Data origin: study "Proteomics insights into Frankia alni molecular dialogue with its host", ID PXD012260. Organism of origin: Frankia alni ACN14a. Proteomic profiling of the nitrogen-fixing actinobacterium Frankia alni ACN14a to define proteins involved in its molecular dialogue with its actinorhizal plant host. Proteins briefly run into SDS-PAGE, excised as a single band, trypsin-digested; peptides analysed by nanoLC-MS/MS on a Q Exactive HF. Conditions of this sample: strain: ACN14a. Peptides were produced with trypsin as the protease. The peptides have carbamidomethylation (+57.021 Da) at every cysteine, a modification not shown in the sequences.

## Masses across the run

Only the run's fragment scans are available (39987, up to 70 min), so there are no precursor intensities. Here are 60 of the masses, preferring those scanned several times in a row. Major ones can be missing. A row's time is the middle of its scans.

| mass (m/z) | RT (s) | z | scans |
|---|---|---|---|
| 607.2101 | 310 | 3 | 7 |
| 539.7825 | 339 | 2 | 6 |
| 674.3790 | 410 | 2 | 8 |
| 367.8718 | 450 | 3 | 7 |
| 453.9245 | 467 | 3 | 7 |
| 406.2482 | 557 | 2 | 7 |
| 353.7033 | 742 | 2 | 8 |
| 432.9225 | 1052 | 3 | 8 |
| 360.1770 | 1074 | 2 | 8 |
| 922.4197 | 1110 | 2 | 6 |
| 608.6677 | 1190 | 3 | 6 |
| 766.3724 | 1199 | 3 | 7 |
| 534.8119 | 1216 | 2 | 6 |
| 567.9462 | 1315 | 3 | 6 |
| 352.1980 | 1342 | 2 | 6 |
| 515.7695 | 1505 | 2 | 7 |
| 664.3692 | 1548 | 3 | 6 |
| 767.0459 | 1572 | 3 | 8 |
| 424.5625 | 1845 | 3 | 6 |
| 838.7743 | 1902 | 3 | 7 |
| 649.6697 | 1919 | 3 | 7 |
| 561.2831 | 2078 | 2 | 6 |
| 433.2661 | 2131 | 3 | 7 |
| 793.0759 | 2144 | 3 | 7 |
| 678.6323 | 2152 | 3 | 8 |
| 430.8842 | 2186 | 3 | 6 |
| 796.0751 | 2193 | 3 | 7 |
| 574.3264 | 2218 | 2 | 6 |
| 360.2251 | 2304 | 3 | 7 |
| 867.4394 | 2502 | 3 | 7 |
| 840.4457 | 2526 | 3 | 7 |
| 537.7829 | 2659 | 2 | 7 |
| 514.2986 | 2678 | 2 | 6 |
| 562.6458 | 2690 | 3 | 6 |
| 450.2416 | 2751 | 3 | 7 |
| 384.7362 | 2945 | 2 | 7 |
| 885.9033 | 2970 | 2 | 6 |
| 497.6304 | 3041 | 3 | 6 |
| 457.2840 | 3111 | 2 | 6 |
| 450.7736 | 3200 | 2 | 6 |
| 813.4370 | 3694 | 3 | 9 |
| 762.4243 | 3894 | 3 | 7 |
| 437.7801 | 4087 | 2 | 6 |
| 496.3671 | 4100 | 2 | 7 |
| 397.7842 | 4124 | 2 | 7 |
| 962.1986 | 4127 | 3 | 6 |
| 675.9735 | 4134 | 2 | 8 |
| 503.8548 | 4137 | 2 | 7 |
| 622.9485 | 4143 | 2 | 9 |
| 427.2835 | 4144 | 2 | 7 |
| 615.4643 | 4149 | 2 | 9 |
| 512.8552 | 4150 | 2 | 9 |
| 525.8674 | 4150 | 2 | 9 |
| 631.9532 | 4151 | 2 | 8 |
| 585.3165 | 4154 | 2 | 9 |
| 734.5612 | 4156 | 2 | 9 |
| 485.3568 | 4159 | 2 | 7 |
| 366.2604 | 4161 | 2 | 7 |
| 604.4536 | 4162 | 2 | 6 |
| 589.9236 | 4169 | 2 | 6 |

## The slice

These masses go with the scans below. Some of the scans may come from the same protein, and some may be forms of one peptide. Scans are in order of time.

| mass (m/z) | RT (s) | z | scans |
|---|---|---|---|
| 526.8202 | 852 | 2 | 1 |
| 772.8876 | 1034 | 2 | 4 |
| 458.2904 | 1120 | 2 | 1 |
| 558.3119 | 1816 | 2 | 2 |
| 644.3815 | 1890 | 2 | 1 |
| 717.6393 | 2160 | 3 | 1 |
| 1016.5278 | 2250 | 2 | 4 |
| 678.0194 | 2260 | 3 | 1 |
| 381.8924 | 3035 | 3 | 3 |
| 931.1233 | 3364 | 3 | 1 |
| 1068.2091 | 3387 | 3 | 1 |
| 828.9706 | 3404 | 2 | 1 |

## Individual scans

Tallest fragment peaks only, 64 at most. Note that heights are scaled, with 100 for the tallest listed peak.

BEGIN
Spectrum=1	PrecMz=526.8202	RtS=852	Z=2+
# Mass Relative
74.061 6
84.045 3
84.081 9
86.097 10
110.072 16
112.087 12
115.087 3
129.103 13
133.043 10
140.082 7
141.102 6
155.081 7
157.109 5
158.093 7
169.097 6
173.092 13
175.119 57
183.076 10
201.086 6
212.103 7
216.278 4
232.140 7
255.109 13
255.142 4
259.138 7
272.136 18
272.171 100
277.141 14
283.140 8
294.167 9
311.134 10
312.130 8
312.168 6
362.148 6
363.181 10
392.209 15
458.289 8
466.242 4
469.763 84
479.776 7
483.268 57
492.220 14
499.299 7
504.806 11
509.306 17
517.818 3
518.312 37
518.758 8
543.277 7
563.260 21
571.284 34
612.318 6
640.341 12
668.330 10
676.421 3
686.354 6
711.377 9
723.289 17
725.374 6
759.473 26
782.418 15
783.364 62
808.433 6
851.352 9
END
Peak assignments: 74.061 T immonium | 86.097 L/I immonium | 110.072 H immonium | 112.087 R-NH3 immonium | 157.109 y1-H2O | 158.093 y1-NH3 | 175.119 y1 | 259.138 y2-NH3 | 277.141 b2-NH3 | 294.167 b2 | 458.289 y8++ | 517.818 precursor-H2O++ | 518.312 precursor-NH3++ | 676.421 b6 | 759.473 y7
Top hit: HRGILVTTR
Match probability: 95%
Source protein: ATP binding protein (FRAAL1291, Q0RR70)
Probable second peptide in the scan: DRGLEPGPGR (2+), giving 232.140 y2 | 272.136 b2 | 483.268 y5 | 571.284 b5 | 668.330 b6 | 782.418 y8

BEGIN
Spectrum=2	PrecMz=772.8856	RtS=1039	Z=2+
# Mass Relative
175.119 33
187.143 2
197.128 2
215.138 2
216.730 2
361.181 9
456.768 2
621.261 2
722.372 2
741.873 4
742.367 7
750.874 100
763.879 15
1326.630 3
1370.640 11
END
Peak assignments: none made
Top hit: unknown

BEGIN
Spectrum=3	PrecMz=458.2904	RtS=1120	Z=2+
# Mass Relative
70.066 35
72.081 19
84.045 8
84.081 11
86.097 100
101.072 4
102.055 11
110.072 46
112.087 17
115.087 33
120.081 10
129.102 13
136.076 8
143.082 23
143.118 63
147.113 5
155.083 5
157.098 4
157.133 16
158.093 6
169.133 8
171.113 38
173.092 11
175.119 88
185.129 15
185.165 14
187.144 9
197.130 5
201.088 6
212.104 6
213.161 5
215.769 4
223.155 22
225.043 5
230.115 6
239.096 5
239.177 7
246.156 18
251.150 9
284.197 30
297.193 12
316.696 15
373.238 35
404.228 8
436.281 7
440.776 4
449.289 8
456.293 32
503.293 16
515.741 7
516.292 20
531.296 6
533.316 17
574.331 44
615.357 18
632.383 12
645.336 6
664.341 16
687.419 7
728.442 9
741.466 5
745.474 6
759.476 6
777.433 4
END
Peak assignments: 72.081 V immonium | 86.097 L/I immonium | 112.087 R-NH3 immonium | 143.118 a2 | 158.093 y1-NH3 | 171.113 b2 | 175.119 y1 | 185.165 internal LV-CO | 213.161 internal LV | 284.197 b3 | 316.696 y5++ | 373.238 y6++ | 449.289 precursor-H2O++ | 516.292 y4-NH3 | 533.316 y4 | 615.357 y5-NH3 | 632.383 y5 | 728.442 y6-NH3 | 741.466 b7 | 745.474 y6
Top hit: GILVTTRR
Match probability: 98%
Source protein: ATP binding protein (FRAAL1291, Q0RR70)
Probable second peptide in the scan: AGTIAVQTR (2+), giving 230.115 b3 | 404.228 y3 | 503.293 y4 | 574.331 y5 | 687.419 y6

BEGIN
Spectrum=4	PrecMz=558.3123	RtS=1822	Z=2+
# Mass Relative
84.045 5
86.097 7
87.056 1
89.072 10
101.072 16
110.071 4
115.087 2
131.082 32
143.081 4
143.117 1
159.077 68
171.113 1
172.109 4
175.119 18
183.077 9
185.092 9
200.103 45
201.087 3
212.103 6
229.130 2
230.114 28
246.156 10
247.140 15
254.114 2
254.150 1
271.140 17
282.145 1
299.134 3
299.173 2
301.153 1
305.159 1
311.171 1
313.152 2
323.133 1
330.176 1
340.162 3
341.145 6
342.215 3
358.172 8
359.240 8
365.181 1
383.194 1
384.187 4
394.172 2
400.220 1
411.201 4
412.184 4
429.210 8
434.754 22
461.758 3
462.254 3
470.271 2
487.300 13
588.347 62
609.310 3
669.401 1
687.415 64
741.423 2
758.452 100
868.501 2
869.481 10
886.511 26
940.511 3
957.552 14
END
Peak assignments: 84.045 Q-NH3 immonium | 86.097 L/I immonium | 101.072 Q immonium | 115.087 internal AA-CO | 131.082 a2 | 143.081 internal AA | 143.117 internal AV-CO | 159.077 b2 | 171.113 internal AV | 172.109 internal AQ-CO | 175.119 y1 | 200.103 internal AQ | 212.103 b3-H2O | 229.130 y2-NH3 | 230.114 b3 | 246.156 y2 | 271.140 internal AAQ | 299.173 internal QAV | 330.176 a4 | 340.162 b4-H2O | 341.145 b4-NH3 | 342.215 y3-NH3 | 358.172 b4 | 359.240 y3 | 400.220 internal QAVT | 411.201 b5-H2O | 412.184 b5-NH3 | 429.210 b5 | 434.754 y8-H2O++ | 470.271 y4-NH3 | 487.300 y4 | 588.347 y5 | 669.401 y6-H2O | 687.415 y6 | 741.423 y7-NH3 | 758.452 y7 | 868.501 y8-H2O | 869.481 y8-NH3 | 886.511 y8 | 957.552 y9
Top hit: SAAQAVTQLAR
Match probability: 99%
Source protein: Oxidoreductase (FRAAL5341, Q0REX8)

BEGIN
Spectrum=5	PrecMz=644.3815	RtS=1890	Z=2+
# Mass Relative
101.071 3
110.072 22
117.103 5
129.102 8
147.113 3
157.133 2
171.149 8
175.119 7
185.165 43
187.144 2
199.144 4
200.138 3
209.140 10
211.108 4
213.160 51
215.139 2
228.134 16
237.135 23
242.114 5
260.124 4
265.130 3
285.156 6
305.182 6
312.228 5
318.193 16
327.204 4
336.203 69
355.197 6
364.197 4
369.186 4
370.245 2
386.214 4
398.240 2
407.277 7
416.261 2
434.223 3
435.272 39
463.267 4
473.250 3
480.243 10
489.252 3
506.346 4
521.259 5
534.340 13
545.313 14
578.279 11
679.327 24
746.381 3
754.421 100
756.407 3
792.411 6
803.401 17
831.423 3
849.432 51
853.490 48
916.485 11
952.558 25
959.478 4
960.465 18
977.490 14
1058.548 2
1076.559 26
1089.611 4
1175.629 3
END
Peak assignments: 110.072 H immonium | 171.149 a2 | 175.119 y1 | 199.144 b2 | 209.140 internal VH-CO | 237.135 internal VH | 242.114 internal SPG | 285.156 y6-NH3++ | 318.193 b3-H2O | 336.203 b3 | 355.197 internal LSPG | 369.186 y4-NH3 | 386.214 y4 | 407.277 a4 | 435.272 b4 | 473.250 y5 | 506.346 a5 | 534.340 b5 | 545.313 y11++ | 754.421 y8 | 853.490 y9 | 952.558 y10 | 1089.611 y11
Top hit: VVHVVPALSPGGR
Match probability: 99%
Source protein: Oxidoreductase (FRAAL5341, Q0REX8)
Probable second peptide in the scan: IVVQGITGSEGTK (2+), giving 147.113 y1 | 213.160 b2 | 305.182 y3 | 312.228 b3 | 434.223 y4 | 521.259 y5 | 578.279 y6 | 679.327 y7 | 792.411 y8 | 849.432 y9 | 977.490 y10 | 1076.559 y11 | 1175.629 y12

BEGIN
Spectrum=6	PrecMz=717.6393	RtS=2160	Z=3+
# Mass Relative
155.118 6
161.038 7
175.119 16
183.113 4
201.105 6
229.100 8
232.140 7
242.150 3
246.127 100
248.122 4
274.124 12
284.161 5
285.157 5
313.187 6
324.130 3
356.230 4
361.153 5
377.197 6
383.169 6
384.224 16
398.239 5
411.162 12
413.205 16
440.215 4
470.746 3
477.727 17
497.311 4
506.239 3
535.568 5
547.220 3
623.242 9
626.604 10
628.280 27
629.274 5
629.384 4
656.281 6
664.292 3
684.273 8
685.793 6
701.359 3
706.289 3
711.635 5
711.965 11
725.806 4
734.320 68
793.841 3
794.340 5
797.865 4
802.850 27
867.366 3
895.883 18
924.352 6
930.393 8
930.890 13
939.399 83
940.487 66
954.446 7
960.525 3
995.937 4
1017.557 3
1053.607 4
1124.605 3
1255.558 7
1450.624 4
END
Peak assignments: 175.119 y1 | 246.127 a2 | 274.124 b2 | 324.130 internal GEH | 361.153 b3 | 377.197 y3 | 411.162 internal SGEH | 413.205 y6++ | 477.727 y7++ | 506.239 y4 | 547.220 b5 | 626.604 y15+++ | 628.280 y9++ | 656.281 a6 | 664.292 y16+++ | 684.273 b6 | 685.793 y10++ | 711.635 precursor-H2O+++ | 711.965 precursor-NH3+++ | 725.806 y11-NH3++ | 734.320 y11++ | 793.841 y12-H2O++ | 794.340 y12-NH3++ | 802.850 y12++ | 867.366 y13++ | 895.883 y14++ | 930.393 y15-H2O++ | 930.890 y15-NH3++ | 939.399 y15++ | 954.446 y7 | 995.937 y16++ | 1255.558 y9
Top hit: CISGEHPDWDEYREAMR
Match probability: 99%
Source protein: ATP binding protein (FRAAL1291, Q0RR70)

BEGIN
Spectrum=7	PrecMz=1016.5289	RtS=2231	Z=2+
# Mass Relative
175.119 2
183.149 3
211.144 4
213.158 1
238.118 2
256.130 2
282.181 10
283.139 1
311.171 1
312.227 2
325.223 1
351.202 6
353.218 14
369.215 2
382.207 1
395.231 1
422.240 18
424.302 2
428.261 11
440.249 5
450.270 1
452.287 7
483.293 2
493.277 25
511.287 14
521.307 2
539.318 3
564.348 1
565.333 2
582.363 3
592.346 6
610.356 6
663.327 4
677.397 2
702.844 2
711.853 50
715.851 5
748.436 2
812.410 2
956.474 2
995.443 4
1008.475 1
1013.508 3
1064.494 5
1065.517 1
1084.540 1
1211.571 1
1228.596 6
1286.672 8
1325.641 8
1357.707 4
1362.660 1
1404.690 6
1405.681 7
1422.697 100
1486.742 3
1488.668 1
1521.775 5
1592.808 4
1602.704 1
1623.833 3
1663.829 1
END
Peak assignments: 175.119 y1 | 183.149 internal PL-CO | 211.144 internal PL | 238.118 b3-H2O | 256.130 b3 | 282.181 internal APL | 351.202 b4-H2O | 353.218 internal APLA | 369.215 b4 | 422.240 b5-H2O | 428.261 y4 | 440.249 b5 | 452.287 internal PLAAV | 483.293 a6 | 493.277 b6-H2O | 511.287 b6 | 582.363 a7 | 592.346 b7-H2O | 610.356 b7 | 663.327 y15++ | 702.844 y16-H2O++ | 711.853 y16++ | 956.474 y10 | 1013.508 y11 | 1084.540 y12 | 1211.571 y14-NH3 | 1228.596 y14 | 1325.641 y15 | 1404.690 b17 | 1405.681 y16-NH3 | 1422.697 y16 | 1521.775 y17 | 1592.808 y18 | 1663.829 y19
Top hit: SAPLAAVPPGSAGPSGSAEPGVR
Match probability: 99%
Source protein: Oxidoreductase (FRAAL5341, Q0REX8)

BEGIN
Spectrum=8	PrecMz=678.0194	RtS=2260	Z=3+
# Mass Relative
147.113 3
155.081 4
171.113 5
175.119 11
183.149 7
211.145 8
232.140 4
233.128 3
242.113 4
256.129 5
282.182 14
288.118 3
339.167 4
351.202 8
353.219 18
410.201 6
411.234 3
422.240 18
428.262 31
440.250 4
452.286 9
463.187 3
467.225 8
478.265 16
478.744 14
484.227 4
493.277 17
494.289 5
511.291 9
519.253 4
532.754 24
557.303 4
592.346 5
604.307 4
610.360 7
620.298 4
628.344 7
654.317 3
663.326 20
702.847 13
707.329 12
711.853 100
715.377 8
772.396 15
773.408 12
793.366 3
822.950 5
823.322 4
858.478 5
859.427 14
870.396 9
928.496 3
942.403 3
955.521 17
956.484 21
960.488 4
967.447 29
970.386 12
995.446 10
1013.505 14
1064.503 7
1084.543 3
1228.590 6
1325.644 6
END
Same neutral mass as scan 7, in a different charge state and at about the same time. The peaks in common include that scan's y4, y10, y11, y12, y14, y15, y15++ and y16++.
Peak assignments: 155.081 internal PG | 171.113 internal AV | 175.119 y1 | 183.149 internal PL-CO | 211.145 internal PL | 242.113 internal PGS | 256.129 b3 | 282.182 internal APL | 288.118 internal SAE | 339.167 internal PPGS | 351.202 b4-H2O | 353.219 internal APLA | 410.201 internal PPGSA | 411.234 y4-NH3 | 422.240 b5-H2O | 428.262 y4 | 440.250 b5 | 452.286 internal PLAAV | 467.225 internal PPGSAG | 478.744 y10++ | 493.277 b6-H2O | 511.291 b6 | 557.303 y5 | 592.346 b7-H2O | 610.360 b7 | 628.344 y6 | 654.317 y15-H2O++ | 663.326 y15++ | 702.847 y16-H2O++ | 711.853 y16++ | 715.377 y7 | 772.396 y8 | 859.427 y9 | 928.496 y21-H2O++ | 956.484 y10 | 1013.505 y11 | 1084.543 y12 | 1228.590 y14 | 1325.644 y15
Top hit: SAPLAAVPPGSAGPSGSAEPGVR
Match probability: 99%
Source protein: Oxidoreductase (FRAAL5341, Q0REX8)

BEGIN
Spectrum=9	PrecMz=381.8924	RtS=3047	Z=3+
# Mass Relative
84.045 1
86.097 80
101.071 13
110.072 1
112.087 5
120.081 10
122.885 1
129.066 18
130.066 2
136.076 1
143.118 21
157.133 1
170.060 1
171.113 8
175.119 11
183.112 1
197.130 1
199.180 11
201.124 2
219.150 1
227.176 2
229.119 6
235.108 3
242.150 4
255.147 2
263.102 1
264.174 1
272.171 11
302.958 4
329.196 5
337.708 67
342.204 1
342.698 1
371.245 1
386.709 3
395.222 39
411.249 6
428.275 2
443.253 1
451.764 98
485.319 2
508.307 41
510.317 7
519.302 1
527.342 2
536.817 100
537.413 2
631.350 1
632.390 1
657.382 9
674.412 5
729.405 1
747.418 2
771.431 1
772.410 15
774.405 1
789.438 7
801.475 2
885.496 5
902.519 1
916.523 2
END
Peak assignments: 86.097 L/I immonium | 101.071 a2 | 112.087 R-NH3 immonium | 120.081 F immonium | 129.066 b2 | 143.118 internal GL-CO | 171.113 internal GL | 175.119 y1 | 199.180 internal LL-CO | 201.124 internal LD-CO | 227.176 internal LL | 229.119 internal LD | 235.108 internal DF-CO | 242.150 b3 | 255.147 y2-NH3 | 263.102 internal DF | 264.174 y4++ | 272.171 y2 | 329.196 y5-NH3++ | 337.708 y5++ | 342.204 internal LLD | 386.709 y6-NH3++ | 395.222 y6++ | 411.249 y3-NH3 | 428.275 y3 | 443.253 y7-NH3++ | 451.764 y7++ | 508.307 y8++ | 510.317 y4-NH3 | 527.342 y4 | 536.817 y9++ | 657.382 y5-NH3 | 674.412 y5 | 771.431 y6-H2O | 772.410 y6-NH3 | 789.438 y6 | 885.496 y7-NH3 | 902.519 y7
Top hit: AGLLDFVRPR
Match probability: 99%
Source protein: ATP binding protein (FRAAL1291, Q0RR70)

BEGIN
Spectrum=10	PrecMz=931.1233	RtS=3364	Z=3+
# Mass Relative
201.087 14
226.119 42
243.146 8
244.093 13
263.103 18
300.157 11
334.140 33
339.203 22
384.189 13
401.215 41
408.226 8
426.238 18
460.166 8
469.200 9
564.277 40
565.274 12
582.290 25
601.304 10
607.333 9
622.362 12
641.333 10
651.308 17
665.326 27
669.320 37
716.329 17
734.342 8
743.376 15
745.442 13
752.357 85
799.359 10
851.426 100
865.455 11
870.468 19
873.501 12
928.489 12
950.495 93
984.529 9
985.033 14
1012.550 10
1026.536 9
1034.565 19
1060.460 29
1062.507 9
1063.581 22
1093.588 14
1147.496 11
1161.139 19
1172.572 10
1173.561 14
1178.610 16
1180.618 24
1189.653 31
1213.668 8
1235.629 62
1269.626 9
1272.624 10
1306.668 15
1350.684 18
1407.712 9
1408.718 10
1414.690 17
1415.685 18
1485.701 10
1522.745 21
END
Peak assignments: 226.119 internal PQ | 244.093 b3 | 339.203 internal PQL | 384.189 y3-NH3 | 401.215 y3 | 426.238 internal PQLS | 469.200 b5 | 564.277 y4 | 582.290 b6 | 601.304 internal PVTM(+15.99)GV | 651.308 b7-H2O | 665.326 y5 | 669.320 b7 | 734.342 y6-H2O | 752.357 y6 | 851.426 y7 | 950.495 y8 | 1063.581 y9 | 1178.610 y10 | 1235.629 y11 | 1269.626 b13 | 1306.668 y12 | 1407.712 y13 | 1408.718 y13 M+1 | 1485.701 b15 | 1522.745 y14
Top hit: DGAPQLSPVTM(+15.99)GVDTAGDIVVSTYPER
Match probability: 99%
Source protein: ATP binding protein (FRAAL1291, Q0RR70)

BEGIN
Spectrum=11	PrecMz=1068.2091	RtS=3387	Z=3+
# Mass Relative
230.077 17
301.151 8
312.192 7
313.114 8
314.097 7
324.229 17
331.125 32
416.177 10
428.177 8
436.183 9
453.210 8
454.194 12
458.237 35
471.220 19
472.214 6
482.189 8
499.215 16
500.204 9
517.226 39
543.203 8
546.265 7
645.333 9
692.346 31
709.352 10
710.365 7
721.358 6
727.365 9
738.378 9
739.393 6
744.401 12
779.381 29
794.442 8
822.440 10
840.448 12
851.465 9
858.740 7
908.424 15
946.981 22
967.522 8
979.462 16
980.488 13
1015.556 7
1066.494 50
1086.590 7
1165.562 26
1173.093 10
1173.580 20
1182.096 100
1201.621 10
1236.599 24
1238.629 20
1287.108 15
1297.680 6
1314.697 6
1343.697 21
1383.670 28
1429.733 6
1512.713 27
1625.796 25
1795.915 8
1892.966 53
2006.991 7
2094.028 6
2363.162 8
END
Peak assignments: 230.077 internal ND | 301.151 b3 | 312.192 internal TPI | 313.114 internal NDT-H2O | 324.229 internal PII | 331.125 internal NDT | 416.177 b4 | 428.177 internal NDTP | 458.237 y4 | 471.220 internal PTASN | 499.215 b5-H2O | 500.204 b5-NH3 | 517.226 b5 | 692.346 y6 | 709.352 b7-H2O | 727.365 b7 | 779.381 y7 | 822.440 b8-H2O | 840.448 b8 | 908.424 y8 | 946.981 y18++ | 979.462 y9 | 1066.494 y10 | 1165.562 y11 | 1173.093 y23-H2O++ | 1173.580 y23-NH3++ | 1182.096 y23++ | 1236.599 y12 | 1238.629 y24++ | 1343.697 y26++ | 1383.670 y13 | 1512.713 y14 | 1625.796 y15 | 1795.915 y17 | 1892.966 y18 | 2006.991 y19 | 2094.028 y20 | 2363.162 y23
Top hit: SVNDTPIIPTASNPGLLEFAVSAESPHPADR
Match probability: 99%
Source protein: Oxidoreductase (FRAAL5341, Q0REX8)

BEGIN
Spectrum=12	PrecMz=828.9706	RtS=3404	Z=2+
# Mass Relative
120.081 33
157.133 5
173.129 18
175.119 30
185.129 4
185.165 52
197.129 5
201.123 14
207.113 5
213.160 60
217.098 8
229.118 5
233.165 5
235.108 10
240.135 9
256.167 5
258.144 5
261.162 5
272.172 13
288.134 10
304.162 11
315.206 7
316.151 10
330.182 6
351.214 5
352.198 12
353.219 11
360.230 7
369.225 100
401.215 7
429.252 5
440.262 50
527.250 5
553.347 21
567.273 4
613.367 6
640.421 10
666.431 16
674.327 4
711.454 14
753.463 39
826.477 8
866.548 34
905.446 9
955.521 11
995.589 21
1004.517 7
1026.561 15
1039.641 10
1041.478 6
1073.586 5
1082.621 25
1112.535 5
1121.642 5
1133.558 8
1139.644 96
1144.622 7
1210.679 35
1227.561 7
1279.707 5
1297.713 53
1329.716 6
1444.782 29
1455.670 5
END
Peak assignments: 120.081 F immonium | 157.133 internal IA-CO | 173.129 internal LS-CO | 175.119 y1 | 185.129 internal IA | 185.165 a2 | 201.123 internal LS | 207.113 internal FS-CO | 213.160 b2 | 217.098 internal FS-H2O | 233.165 internal LF-CO | 235.108 internal FS | 261.162 internal LF | 272.172 y2 | 351.214 y3-H2O | 352.198 y3-NH3 | 360.230 b3 | 369.225 y3 | 429.252 b4-H2O | 440.262 y4 | 553.347 y5 | 666.431 y6 | 753.463 y7 | 866.548 y8 | 995.589 y9 | 1082.621 y10 | 1121.642 y11-H2O | 1139.644 y11 | 1210.679 y12 | 1279.707 y13-H2O | 1297.713 y13 | 1444.782 y14
Top hit: VLFSAGSELSLIAPPR
Match probability: 99%
Source protein: Oxidoreductase (FRAAL5341, Q0REX8)

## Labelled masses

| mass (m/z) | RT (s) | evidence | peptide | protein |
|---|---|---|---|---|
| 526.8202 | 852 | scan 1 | HRGILVTTR | ATP binding protein (Q0RR70) |
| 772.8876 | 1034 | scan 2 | unassigned | - |
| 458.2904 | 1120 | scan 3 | GILVTTRR | ATP binding protein (Q0RR70) |
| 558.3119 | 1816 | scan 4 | SAAQAVTQLAR | Oxidoreductase (Q0REX8) |
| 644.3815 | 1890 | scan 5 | VVHVVPALSPGGR | Oxidoreductase (Q0REX8) |
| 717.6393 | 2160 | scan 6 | CISGEHPDWDEYREAMR | ATP binding protein (Q0RR70) |
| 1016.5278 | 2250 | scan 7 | SAPLAAVPPGSAGPSGSAEPGVR | Oxidoreductase (Q0REX8) |
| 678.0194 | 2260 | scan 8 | SAPLAAVPPGSAGPSGSAEPGVR | Oxidoreductase (Q0REX8) |
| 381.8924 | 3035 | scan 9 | AGLLDFVRPR | ATP binding protein (Q0RR70) |
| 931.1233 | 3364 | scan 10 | DGAPQLSPVTM(+15.99)GVDTAGDIVVSTYPER | ATP binding protein (Q0RR70) |
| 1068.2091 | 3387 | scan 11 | SVNDTPIIPTASNPGLLEFAVSAESPHPADR | Oxidoreductase (Q0REX8) |
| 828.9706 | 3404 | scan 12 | VLFSAGSELSLIAPPR | Oxidoreductase (Q0REX8) |

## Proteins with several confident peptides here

- Scans 1, 3, 6, 9 and 10: 5 peptides of ATP binding protein (FRAAL1291, Q0RR70). These scans cover residues 14-60 and 110-126 of its 159 residues.
- Scans 4, 5, 7, 8, 11 and 12: 5 peptides of Oxidoreductase (FRAAL5341, Q0REX8). These scans cover residues 260-275, 316-338 and 458-512 of its 578 residues.